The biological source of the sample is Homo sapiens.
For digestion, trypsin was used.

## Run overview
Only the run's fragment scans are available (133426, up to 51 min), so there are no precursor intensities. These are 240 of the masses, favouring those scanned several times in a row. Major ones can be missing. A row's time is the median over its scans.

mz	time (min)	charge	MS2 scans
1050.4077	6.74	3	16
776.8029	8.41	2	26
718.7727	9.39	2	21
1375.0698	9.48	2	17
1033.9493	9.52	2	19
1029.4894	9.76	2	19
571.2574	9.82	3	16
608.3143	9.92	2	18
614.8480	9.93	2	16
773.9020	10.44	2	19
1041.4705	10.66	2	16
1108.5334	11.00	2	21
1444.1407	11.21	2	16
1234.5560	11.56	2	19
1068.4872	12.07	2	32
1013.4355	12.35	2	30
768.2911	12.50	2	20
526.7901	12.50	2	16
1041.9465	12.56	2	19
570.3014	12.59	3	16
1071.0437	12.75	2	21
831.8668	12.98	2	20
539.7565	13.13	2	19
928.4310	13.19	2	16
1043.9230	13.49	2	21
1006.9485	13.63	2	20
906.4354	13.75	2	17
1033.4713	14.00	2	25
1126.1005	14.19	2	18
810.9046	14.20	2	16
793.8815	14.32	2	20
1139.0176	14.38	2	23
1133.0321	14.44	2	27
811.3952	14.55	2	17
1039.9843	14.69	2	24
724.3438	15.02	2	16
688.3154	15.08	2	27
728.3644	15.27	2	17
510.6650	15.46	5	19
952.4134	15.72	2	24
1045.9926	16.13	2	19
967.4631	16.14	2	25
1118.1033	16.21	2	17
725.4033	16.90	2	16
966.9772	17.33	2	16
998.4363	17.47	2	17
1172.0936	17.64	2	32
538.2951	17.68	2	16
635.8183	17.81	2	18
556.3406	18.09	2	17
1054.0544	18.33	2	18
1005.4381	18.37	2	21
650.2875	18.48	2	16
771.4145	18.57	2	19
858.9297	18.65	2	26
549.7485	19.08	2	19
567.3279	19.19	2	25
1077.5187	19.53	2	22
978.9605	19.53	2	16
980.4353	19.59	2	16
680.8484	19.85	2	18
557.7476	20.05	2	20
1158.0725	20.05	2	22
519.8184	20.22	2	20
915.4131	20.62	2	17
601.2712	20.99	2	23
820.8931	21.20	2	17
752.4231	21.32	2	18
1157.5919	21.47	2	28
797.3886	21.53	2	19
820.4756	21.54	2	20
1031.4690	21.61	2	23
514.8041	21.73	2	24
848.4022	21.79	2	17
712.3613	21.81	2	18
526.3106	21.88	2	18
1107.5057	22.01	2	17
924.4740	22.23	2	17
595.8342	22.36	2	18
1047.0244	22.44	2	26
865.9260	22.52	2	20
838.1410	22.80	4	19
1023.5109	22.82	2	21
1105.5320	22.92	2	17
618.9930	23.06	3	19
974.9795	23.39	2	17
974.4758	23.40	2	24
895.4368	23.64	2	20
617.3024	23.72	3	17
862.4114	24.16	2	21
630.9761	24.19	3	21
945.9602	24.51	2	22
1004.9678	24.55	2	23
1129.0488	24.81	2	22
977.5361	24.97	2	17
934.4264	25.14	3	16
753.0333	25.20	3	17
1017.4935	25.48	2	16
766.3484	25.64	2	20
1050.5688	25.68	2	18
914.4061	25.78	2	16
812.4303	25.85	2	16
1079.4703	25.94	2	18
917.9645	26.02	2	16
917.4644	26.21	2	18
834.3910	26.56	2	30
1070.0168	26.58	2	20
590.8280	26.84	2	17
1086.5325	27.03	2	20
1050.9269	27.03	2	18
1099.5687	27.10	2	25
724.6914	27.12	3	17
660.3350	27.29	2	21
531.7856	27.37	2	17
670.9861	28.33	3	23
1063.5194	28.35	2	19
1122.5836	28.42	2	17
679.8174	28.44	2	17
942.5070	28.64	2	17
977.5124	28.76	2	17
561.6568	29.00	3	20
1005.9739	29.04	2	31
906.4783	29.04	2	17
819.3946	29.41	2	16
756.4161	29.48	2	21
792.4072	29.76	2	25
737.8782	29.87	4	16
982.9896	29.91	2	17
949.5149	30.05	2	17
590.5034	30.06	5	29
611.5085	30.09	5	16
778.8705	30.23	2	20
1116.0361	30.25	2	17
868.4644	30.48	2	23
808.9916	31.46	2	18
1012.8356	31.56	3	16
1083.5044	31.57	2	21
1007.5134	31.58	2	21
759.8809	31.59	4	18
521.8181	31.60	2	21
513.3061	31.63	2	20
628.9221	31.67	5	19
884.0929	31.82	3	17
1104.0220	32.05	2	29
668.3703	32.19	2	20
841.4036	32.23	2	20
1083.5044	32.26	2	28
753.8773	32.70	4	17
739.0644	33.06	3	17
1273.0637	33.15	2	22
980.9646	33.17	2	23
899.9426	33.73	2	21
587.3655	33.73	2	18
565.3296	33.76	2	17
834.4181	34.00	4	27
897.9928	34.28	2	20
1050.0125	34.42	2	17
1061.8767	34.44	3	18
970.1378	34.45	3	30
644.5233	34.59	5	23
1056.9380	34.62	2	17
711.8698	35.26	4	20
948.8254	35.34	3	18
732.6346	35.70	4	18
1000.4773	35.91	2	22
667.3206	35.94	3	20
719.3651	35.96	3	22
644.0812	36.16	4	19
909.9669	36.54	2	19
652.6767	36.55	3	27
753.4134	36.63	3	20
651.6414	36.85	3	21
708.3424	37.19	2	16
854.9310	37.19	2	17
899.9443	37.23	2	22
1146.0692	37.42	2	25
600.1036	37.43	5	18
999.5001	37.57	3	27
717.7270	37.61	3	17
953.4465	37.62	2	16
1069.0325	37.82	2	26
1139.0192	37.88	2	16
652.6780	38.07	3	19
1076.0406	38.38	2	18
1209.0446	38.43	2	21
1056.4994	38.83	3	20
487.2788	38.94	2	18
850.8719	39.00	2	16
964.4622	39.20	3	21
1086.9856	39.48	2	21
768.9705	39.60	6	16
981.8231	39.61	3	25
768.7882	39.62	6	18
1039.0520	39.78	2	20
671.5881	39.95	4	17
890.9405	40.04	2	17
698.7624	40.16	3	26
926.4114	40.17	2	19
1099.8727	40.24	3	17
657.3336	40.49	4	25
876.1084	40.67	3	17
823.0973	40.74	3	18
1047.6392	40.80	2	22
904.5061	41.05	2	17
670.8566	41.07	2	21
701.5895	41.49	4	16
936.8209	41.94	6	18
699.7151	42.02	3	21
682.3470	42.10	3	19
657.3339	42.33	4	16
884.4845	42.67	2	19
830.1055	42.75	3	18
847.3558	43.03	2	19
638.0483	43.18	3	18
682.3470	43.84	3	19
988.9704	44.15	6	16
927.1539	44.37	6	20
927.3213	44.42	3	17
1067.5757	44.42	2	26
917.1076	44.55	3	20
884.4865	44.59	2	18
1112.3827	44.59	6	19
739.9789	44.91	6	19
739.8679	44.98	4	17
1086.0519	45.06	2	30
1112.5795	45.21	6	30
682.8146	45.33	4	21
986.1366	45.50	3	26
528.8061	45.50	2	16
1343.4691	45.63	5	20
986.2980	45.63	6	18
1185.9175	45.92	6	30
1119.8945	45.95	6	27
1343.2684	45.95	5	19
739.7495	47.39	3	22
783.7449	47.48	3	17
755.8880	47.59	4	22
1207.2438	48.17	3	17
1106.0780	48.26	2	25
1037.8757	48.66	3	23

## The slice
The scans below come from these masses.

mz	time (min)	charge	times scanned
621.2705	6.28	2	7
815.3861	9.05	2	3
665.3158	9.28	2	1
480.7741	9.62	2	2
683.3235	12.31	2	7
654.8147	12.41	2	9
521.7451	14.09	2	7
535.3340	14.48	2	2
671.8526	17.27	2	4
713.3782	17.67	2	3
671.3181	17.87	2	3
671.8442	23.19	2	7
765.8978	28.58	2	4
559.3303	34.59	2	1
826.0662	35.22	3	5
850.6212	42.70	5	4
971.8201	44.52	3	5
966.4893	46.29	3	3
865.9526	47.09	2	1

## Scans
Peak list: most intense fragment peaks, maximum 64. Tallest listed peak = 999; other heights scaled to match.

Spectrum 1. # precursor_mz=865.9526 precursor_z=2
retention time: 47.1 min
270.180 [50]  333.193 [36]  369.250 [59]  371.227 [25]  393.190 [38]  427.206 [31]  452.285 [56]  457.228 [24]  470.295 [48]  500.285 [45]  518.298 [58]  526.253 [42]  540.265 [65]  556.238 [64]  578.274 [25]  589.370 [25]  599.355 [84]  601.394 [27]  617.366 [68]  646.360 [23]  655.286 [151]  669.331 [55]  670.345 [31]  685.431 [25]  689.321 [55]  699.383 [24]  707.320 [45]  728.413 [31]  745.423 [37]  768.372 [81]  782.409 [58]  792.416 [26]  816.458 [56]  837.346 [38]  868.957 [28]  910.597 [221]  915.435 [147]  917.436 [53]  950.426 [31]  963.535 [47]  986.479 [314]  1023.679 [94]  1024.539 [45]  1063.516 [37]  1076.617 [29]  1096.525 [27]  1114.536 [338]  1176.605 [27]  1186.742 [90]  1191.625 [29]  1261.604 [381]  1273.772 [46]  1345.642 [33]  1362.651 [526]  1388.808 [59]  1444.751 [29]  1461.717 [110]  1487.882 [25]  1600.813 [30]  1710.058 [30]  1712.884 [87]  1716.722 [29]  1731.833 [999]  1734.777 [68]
Peak labels: 393.190: y3+; 540.265: y4+; 655.286: y5+; 768.372: y6+; 915.435: y7+; 986.479: y8+; 1114.536: y9+; 1261.604: y10+; 1362.651: y11+; 1461.717: y12+; 270.180: b3+; 369.250: b4+; 470.295: b5+; 617.366: b6+; 745.423: b7+; 816.458: b8+; 963.535: b9+; 1076.617: b10+; 1191.625: b11+; 1096.525: y9-H2O+; 1345.642: y11-NH3+; 452.285: b5-H2O+; 599.355: b6-H2O+; 589.370: a6+
Best hit: LGVVTFQAFIDFMSR
Confidence in the match: very high
Probable co-eluting peptide: EIVDSYLPVILDIIK, 2+, precursor 865.51. Ions: 457.228: b4+; 601.394: y5+; 707.320: b6+; 910.597: y8+; 1023.679: y9+; 1186.742: y10+; 1273.772: y11+; 1388.808: y12+

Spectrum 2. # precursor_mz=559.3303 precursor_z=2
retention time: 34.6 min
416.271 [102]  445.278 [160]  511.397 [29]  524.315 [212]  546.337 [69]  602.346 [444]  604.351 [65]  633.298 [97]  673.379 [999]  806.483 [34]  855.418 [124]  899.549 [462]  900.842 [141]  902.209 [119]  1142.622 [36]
Peak labels: 602.346: y5+; 673.379: y6+; 445.278: b4+
Best hit: LLAFAEARAR
Confidence in the match: low

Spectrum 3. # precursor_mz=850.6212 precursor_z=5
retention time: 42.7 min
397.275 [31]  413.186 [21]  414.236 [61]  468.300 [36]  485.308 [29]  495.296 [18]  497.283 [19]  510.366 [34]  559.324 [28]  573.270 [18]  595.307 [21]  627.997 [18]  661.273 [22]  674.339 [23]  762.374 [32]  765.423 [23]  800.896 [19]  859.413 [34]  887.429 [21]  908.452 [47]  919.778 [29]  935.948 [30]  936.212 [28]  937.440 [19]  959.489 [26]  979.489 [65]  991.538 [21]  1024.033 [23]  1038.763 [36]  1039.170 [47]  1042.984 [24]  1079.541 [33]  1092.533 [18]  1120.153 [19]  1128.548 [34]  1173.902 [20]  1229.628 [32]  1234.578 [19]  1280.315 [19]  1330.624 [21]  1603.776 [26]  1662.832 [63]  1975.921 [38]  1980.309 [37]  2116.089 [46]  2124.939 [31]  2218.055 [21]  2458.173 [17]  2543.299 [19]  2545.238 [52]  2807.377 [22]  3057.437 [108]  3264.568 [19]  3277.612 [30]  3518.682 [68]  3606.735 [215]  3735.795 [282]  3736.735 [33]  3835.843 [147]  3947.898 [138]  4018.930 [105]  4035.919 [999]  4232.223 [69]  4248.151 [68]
Peak labels: 559.324: y5+; 674.339: y6+; 908.452: y8+; 979.489: y9+; 1229.628: y11+; 1039.170: y27+++; 1173.902: y31+++; 3606.735: y32+; 3735.795: y33+; 4035.919: y36+; 414.236: b4+; 800.896: y14-NH3++; 4018.930: y36-NH3+; 495.296: b5-H2O+
Best hit: VLSNVESGFSLKPC(+57.02)ALSEIGC(+57.02)HMNIFQHLAFSDVDVAR as its M+1 isotope
Confidence in the match: moderate
Could also be: VLSNVESGFSLKPC(+57.02)ALSEIGC(+57.02)HMN(+0.98)IFQHLAFSDVDVAR - very low

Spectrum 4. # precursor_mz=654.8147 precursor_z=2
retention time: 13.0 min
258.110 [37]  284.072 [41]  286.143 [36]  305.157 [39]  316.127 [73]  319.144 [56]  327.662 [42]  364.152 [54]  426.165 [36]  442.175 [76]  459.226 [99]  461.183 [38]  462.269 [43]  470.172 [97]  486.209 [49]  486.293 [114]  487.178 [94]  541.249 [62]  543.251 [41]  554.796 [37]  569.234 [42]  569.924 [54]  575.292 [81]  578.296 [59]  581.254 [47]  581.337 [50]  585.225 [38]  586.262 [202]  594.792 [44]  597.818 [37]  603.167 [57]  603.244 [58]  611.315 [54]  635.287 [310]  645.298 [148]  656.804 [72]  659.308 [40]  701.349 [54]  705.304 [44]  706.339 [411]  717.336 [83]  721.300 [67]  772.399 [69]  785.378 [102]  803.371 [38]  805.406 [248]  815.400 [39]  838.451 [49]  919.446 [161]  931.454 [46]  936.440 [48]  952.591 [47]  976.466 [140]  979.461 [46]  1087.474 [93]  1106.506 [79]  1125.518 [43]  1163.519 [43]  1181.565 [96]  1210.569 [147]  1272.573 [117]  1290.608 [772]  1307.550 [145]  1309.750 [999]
Peak labels: 635.287: y6+; 706.339: y7+; 805.406: y8+; 919.446: y9+; 976.466: y10+; 1106.506: y11-NH3+; 1163.519: y12-NH3+; 316.127: b3-NH3+; 486.209: b5-H2O+; 586.262: b6-NH3+; 1087.474: b11-H2O+; 305.157: a3+
Best hit: QGFGNVATNTDGK
Confidence in the match: high

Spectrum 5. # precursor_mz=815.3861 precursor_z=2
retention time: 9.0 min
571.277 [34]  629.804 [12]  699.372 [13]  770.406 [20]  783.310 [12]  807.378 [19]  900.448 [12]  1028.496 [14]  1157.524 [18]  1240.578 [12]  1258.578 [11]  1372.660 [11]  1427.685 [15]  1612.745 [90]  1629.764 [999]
Peak labels: 571.277: y4+; 699.372: y5+; 770.406: y6+; 1028.496: y8+; 1157.524: y9+; 1258.578: y10+; 629.804: y10++; 1240.578: y10-H2O+; 1629.764: prec+
Best hit: NSGLTEEEAKHC(+57.02)VR
Confidence in the match: high

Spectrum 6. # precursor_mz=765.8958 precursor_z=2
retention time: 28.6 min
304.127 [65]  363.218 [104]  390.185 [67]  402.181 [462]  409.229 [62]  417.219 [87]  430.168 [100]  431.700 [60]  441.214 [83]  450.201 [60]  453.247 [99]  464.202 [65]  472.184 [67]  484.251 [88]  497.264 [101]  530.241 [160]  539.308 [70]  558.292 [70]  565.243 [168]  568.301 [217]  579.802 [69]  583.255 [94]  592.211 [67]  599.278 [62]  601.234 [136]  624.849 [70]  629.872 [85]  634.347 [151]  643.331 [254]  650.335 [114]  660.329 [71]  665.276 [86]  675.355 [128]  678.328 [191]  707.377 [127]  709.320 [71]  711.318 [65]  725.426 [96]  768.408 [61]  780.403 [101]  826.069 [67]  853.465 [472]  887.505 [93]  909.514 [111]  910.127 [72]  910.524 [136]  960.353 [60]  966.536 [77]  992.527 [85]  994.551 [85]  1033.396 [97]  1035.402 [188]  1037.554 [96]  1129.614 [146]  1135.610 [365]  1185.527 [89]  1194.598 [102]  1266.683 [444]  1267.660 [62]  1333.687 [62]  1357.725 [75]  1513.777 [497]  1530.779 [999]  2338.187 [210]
Peak labels: 409.229: y3+; 853.465: y7+; 966.536: y8+; 1129.614: y9+; 1266.683: y10+; 402.181: b3+; 565.243: b4+; 678.328: b5+; 650.335: a5+; 1530.779: prec+
Best hit: TYHYLPFSLPHR
Confidence in the match: moderate

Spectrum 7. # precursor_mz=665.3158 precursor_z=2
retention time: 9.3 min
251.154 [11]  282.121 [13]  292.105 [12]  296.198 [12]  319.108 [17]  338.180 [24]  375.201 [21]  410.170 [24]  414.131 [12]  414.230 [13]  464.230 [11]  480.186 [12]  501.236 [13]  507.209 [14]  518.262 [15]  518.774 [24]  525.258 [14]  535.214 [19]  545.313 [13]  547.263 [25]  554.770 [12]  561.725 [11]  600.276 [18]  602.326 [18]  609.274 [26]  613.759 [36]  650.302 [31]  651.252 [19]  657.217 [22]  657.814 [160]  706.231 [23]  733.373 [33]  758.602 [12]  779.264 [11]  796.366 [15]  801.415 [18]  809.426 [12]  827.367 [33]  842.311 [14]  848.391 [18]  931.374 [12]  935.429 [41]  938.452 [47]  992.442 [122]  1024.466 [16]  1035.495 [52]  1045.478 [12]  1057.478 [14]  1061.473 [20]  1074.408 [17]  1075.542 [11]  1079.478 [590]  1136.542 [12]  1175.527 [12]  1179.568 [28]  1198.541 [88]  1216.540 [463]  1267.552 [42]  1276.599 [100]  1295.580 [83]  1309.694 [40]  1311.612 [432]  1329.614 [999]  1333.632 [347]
Peak labels: 375.201: y3+; 602.326: y5+; 733.373: y6+; 848.391: y7+; 935.429: y8+; 992.442: y9+; 1079.478: y10+; 1216.540: y11+; 251.154: b2+; 338.180: b3+; 827.367: b8+; 1061.473: y10-H2O+; 1198.541: y11-H2O+; 464.230: b5-H2O+; 1329.614: prec+; 282.121: HSG internal
Best hit: LHSGSDMVQAER
Confidence in the match: very high

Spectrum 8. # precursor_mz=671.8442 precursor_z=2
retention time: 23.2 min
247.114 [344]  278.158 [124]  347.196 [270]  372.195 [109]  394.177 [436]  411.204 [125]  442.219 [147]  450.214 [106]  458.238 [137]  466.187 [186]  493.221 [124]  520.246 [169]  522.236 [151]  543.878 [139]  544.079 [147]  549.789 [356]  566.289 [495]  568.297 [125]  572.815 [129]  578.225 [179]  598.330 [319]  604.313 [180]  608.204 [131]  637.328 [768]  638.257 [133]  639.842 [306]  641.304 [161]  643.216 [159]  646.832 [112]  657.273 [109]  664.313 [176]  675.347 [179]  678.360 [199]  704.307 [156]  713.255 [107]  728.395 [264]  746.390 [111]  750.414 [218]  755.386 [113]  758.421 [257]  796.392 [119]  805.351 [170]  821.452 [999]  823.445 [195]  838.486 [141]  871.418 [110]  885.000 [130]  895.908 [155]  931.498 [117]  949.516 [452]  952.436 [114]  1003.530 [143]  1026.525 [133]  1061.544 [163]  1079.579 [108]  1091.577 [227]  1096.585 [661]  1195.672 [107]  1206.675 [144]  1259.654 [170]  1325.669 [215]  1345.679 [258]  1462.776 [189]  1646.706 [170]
Peak labels: 566.289: y4+; 637.328: y5+; 750.414: y6+; 821.452: y7+; 949.516: y8+; 1096.585: y9+; 598.330: y10++; 247.114: b2+; 394.177: b3+; 522.236: b4+; 458.238: b4-CH4SO+; 639.842: prec-CH4SO++
Best hit: M(+15.99)VFQALAQYQK
Confidence in the match: very high

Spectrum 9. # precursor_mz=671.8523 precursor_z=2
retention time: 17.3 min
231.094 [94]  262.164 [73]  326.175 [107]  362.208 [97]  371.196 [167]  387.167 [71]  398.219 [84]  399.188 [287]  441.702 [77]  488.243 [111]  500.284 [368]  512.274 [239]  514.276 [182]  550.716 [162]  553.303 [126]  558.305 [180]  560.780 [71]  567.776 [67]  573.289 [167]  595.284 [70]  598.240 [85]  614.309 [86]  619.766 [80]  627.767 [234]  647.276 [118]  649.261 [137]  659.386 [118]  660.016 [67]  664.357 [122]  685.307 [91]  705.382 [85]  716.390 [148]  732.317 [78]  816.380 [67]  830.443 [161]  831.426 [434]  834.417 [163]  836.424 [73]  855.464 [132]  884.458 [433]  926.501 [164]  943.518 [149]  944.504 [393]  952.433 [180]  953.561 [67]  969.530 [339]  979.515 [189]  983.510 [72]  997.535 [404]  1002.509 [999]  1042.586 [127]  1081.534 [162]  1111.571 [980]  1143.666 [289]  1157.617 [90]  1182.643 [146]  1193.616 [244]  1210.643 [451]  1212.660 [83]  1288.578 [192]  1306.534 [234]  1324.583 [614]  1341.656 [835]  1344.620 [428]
Peak labels: 231.094: b2+; 500.284: b4+; 884.458: b8+; 997.535: b9+; 1111.571: b10+; 1210.643: b11+; 326.175: b3-H2O+; 979.515: b9-H2O+; 1193.616: b11-NH3+; 1182.643: a11+
Best hit: TELRPGETLNVN
Confidence in the match: very high

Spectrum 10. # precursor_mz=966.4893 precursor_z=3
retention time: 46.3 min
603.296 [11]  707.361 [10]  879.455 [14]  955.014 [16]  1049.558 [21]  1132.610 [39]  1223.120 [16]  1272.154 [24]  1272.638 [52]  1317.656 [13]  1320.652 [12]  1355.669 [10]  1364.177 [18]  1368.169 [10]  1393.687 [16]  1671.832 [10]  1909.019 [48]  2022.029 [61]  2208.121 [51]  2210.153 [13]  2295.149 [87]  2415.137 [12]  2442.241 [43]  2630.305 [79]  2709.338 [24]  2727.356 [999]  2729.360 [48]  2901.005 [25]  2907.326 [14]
Peak labels: 879.455: y7+; 1049.558: y9+; 1393.687: y12+; 2022.029: y18+; 2208.121: y19+; 2295.149: y20+; 2442.241: y21+; 1272.154: y22++; 2630.305: y23+; 2727.356: y24+; 1364.177: y24++; 2709.338: y24-H2O+; 1355.669: y24-NH3++
Best hit: AVPSTFSWLDTVTVTQDGLSMMINRK
Confidence in the match: high

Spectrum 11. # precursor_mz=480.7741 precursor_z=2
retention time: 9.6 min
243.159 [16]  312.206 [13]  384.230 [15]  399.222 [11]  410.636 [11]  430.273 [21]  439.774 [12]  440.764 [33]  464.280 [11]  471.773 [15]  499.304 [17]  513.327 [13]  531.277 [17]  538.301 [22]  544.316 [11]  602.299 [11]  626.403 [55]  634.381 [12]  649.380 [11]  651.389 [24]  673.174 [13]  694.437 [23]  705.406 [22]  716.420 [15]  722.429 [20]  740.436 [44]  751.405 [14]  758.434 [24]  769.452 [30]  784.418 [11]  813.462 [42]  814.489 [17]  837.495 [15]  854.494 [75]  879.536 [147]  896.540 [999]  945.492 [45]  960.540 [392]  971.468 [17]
Peak labels: 430.273: y4+; 384.230: b3+; 531.277: b4+; 602.299: b5+; 626.403: y6-CH4SO+; 740.436: y7-CH4SO+; 651.389: b6-CH4SO+; 722.429: b7-CH4SO+; 243.159: a2+; 471.773: prec-H2O++; 960.540: prec+
Best hit: RNLM(+15.99)ALAR
Confidence in the match: high

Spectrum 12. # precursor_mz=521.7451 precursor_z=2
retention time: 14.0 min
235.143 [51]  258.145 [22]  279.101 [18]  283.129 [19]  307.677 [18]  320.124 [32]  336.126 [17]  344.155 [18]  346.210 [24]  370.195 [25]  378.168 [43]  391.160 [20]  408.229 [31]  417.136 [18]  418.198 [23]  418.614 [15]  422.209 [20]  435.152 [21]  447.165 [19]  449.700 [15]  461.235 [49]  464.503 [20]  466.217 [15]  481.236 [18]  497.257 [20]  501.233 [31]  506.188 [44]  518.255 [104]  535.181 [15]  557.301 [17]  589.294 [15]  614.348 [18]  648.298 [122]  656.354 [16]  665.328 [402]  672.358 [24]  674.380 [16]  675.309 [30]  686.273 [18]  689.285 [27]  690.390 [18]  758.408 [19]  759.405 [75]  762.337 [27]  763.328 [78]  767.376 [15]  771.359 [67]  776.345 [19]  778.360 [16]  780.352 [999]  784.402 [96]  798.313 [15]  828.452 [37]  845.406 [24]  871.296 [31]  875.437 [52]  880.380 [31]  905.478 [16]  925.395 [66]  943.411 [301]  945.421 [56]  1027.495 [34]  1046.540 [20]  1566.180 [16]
Peak labels: 346.210: y3+; 461.235: y4+; 518.255: y5+; 665.328: y6+; 780.352: y7+; 943.411: y8+; 378.168: b3+; 258.145: y2-NH3+; 501.233: y5-NH3+; 648.298: y6-NH3+; 762.337: y7-H2O+; 763.328: y7-NH3+; 925.395: y8-H2O+; 235.143: a2+; 320.124: DFG internal; 391.160: FGDA internal; 435.152: DFGD internal
Best hit: VYDFGDAQK
Confidence in the match: very high

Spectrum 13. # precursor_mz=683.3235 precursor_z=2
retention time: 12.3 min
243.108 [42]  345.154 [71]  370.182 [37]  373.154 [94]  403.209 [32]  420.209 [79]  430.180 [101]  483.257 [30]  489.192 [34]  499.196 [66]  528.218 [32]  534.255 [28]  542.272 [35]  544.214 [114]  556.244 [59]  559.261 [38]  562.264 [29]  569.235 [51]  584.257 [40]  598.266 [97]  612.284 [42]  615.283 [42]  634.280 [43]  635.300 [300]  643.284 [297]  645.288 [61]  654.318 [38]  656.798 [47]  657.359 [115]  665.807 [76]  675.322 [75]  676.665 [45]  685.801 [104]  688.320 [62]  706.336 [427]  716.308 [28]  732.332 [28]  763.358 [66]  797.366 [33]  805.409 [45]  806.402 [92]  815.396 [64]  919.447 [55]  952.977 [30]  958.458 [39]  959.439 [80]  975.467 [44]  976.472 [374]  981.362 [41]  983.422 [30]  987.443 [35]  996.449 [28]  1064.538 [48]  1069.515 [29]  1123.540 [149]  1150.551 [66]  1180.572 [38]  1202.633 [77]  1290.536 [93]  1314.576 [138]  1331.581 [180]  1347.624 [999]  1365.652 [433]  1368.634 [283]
Peak labels: nothing assigned
Best hit: no reliable match

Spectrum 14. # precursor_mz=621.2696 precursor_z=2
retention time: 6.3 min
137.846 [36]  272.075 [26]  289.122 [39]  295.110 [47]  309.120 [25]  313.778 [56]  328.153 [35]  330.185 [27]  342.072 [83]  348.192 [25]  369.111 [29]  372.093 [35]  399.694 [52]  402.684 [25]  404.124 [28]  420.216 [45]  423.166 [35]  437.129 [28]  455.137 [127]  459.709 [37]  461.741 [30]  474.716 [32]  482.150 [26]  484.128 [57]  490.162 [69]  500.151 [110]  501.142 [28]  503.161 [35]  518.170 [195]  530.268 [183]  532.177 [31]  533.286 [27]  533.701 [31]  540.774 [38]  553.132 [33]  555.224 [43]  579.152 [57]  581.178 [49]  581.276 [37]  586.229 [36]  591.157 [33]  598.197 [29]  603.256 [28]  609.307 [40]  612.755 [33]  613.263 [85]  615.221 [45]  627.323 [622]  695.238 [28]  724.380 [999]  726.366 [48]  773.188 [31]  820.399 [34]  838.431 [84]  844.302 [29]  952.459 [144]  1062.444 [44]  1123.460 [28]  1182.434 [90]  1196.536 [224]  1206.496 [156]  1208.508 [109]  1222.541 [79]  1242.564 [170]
Peak labels: 530.268: y6+; 627.323: y7+; 724.380: y8+; 838.431: y9+; 952.459: y10+; 404.124: b3+; 518.170: b4+; 615.221: b5+; 609.307: y7-H2O+; 820.399: y9-H2O+; 272.075: b2-H2O+; 500.151: b4-H2O+; 501.142: b4-NH3+; 598.197: b5-NH3+; 695.238: b6-NH3+; 612.755: prec-NH3++
Best hit: EC(+57.02)NNPPPSGGGR
Confidence in the match: high

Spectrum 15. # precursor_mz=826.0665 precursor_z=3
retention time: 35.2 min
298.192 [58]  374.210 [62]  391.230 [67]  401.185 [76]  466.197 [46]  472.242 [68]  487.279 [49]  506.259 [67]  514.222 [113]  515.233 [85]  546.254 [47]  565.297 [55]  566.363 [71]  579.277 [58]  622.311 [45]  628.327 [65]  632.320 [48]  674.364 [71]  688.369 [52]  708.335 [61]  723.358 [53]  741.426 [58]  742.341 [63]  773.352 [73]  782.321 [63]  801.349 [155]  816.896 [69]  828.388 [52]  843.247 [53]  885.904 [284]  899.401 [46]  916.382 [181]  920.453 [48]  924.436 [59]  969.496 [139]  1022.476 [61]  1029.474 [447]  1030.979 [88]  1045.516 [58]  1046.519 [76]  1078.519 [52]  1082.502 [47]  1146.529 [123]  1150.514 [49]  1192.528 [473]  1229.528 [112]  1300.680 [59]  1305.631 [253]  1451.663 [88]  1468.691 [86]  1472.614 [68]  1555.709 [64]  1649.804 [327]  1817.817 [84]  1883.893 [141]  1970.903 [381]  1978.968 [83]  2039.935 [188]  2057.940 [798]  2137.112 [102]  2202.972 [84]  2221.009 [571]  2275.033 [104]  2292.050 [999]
Peak labels: 514.222: y4+; 801.349: y6+; 401.185: y6++; 916.382: y7+; 1029.474: y8+; 515.233: y8++; 1192.528: y9+; 1305.631: y10+; 1468.691: y11+; 1555.709: y12+; 885.904: y14++; 1883.893: y15+; 1970.903: y16+; 2057.940: y17+; 2221.009: y18+; 2292.050: y19+; 1146.529: y19++; 506.259: b5+; 1451.663: y11-NH3+; 2039.935: y17-H2O+; 2202.972: y18-H2O+; 2275.033: y19-NH3+; 688.369: b7-H2O+; 466.197: SQSY internal
Best hit: AIAYSSLSQSYLYIDWTDN(+0.98)HK
Confidence in the match: high

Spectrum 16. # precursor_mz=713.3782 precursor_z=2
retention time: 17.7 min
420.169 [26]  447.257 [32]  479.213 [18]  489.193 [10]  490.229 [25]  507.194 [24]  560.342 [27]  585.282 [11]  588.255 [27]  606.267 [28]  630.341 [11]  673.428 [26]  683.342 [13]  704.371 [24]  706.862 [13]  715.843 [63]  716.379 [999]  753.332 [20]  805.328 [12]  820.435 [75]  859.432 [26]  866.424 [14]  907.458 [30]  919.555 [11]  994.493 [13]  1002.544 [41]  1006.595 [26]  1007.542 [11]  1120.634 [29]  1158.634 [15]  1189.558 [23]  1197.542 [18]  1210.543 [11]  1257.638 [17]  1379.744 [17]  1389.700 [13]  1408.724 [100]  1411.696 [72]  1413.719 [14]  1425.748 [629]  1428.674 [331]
Peak labels: 447.257: y4+; 560.342: y5+; 673.428: y6+; 919.555: y8+; 1006.595: y9+; 1120.634: y10+; 420.169: b4+; 507.194: b5+; 606.267: b6+; 753.332: b7+; 866.424: b8+; 489.193: b5-H2O+; 588.255: b6-H2O+; 704.371: prec-H2O++; 1425.748: prec+
Best hit: (-17.03)-QGHNSVFLIKGDK
Confidence in the match: high

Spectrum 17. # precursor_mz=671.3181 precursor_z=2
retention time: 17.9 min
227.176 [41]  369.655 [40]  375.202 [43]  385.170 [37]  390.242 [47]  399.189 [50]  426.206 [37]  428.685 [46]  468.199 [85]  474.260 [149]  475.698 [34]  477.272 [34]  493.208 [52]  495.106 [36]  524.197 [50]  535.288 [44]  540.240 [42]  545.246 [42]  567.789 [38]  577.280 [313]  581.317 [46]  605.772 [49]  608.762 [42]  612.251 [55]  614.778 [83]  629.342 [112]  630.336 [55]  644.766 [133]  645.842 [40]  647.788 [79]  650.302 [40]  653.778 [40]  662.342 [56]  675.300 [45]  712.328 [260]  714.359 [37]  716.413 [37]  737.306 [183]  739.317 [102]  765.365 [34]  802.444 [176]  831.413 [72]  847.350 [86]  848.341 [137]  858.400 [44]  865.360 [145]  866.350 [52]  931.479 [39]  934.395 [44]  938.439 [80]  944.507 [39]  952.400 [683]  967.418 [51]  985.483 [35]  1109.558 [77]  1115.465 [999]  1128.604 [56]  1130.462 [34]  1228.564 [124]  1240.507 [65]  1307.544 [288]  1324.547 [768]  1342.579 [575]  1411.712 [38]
Peak labels: 577.280: y5+; 737.306: y6+; 865.360: y7+; 952.400: y8+; 1115.465: y9+; 1228.564: y10+; 614.778: y10++; 227.176: b2+; 390.242: b3+; 477.272: b4+; 765.365: b6+; 847.350: y7-H2O+; 848.341: y7-NH3+; 934.395: y8-H2O+; 605.772: y10-H2O++
Best hit: ILYSQC(+57.02)GDVMR
Confidence in the match: very high

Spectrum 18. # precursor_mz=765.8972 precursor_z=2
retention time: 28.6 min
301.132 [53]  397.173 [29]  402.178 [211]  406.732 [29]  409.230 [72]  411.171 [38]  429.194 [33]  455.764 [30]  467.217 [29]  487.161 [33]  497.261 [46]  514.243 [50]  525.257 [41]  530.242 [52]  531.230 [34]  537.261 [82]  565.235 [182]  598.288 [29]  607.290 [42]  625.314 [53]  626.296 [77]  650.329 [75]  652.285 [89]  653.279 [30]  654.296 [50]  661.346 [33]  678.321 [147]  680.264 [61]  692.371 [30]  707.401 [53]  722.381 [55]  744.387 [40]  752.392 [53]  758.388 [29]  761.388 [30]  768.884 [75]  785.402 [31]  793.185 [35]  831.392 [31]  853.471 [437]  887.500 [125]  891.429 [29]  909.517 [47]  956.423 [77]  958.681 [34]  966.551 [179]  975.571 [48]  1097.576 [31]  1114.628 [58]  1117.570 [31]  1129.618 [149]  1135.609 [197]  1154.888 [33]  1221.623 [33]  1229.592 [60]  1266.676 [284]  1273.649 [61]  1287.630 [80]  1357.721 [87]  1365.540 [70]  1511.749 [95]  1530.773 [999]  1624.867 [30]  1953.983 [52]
Peak labels: 409.230: y3+; 853.471: y7+; 966.551: y8+; 1129.618: y9+; 1266.676: y10+; 402.178: b3+; 565.235: b4+; 678.321: b5+; 650.329: a5+
Best hit: TYHYLPFSLPHR
Confidence in the match: high

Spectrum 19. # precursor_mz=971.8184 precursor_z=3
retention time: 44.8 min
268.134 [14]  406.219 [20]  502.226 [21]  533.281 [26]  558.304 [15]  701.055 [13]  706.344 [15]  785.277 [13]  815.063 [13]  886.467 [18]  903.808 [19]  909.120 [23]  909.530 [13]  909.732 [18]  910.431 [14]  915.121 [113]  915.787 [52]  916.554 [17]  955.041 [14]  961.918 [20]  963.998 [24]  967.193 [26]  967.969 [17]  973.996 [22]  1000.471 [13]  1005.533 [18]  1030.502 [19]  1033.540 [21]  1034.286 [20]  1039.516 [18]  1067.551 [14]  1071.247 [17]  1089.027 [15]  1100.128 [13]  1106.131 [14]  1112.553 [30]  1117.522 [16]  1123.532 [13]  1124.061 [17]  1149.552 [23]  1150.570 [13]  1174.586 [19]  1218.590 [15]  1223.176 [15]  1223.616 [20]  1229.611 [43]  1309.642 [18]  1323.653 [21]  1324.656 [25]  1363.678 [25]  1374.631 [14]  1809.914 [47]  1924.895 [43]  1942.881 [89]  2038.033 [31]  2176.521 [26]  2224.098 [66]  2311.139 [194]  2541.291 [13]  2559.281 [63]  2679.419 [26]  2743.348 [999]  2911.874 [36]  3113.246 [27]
Against scan 10, this peptide measures about 15.99 Da heavier. Moved by the same mass: scan 10's y18+ to 2038.033, y19+ to 2224.098, y20+ to 2311.139, y24+ to 2743.348.
Peak labels: 533.281: y9++; 1809.914: y16+; 2038.033: y18+; 2224.098: y19+; 1112.553: y19++; 2311.139: y20+; 1229.611: y21++; 2559.281: y22+; 1323.653: y23++; 2743.348: y24+; 915.121: y24+++; 1363.678: y24-NH3++; 502.226: SWLD internal
Best hit: AVPSTFSWLDTVTVTQDGLSM(+15.99)MINRK
Confidence in the match: low
Could also be: AVPSTFSWLDTVTVTQDGLSMM(+15.99)INRK - low

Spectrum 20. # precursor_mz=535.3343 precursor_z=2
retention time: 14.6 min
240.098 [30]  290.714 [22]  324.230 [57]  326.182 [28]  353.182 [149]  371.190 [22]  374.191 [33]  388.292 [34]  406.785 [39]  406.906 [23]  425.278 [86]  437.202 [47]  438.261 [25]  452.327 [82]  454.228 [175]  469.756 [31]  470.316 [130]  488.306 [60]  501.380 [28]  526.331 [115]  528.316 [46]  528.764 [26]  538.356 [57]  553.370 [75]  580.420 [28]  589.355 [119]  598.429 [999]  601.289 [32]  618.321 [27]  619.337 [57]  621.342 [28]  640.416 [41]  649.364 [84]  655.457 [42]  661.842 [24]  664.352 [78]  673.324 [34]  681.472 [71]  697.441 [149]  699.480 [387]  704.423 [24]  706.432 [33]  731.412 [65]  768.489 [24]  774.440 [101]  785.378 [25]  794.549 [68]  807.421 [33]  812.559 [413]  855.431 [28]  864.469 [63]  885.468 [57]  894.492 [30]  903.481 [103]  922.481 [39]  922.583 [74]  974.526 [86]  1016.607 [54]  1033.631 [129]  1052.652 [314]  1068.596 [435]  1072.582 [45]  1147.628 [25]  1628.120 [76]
Peak labels: 388.292: y3+; 501.380: y4+; 598.429: y5+; 699.480: y6+; 812.559: y7+; 406.785: y7++; 371.190: b3+; 681.472: y6-H2O+; 794.549: y7-H2O+; 240.098: b2-H2O+; 353.182: b3-H2O+; 454.228: b4-H2O+; 526.331: prec-H2O++; 324.230: PLI internal; 425.278: LTPL internal; 452.327: PLIK internal
Best hit: EQLTPLIKK
Confidence in the match: very high

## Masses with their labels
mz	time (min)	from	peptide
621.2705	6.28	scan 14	EC(+57.02)NNPPPSGGGR
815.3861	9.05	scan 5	NSGLTEEEAKHC(+57.02)VR
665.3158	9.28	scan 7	LHSGSDMVQAER
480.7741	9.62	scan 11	RNLM(+15.99)ALAR
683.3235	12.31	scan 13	unlabelled
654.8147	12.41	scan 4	QGFGNVATNTDGK
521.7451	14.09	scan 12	VYDFGDAQK
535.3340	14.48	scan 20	EQLTPLIKK
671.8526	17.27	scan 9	TELRPGETLNVN
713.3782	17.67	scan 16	(-17.03)-QGHNSVFLIKGDK
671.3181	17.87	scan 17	ILYSQC(+57.02)GDVMR
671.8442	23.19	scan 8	M(+15.99)VFQALAQYQK
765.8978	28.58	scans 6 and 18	TYHYLPFSLPHR
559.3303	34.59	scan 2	LLAFAEARAR (uncertain)
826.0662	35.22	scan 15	AIAYSSLSQSYLYIDWTDN(+0.98)HK
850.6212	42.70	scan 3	VLSNVESGFSLKPC(+57.02)ALSEIGC(+57.02)HMNIFQHLAFSDVDVAR as its M+1 isotope (uncertain)
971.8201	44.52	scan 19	AVPSTFSWLDTVTVTQDGLSM(+15.99)MINRK (site uncertain)
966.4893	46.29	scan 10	AVPSTFSWLDTVTVTQDGLSMMINRK
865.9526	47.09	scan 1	LGVVTFQAFIDFMSR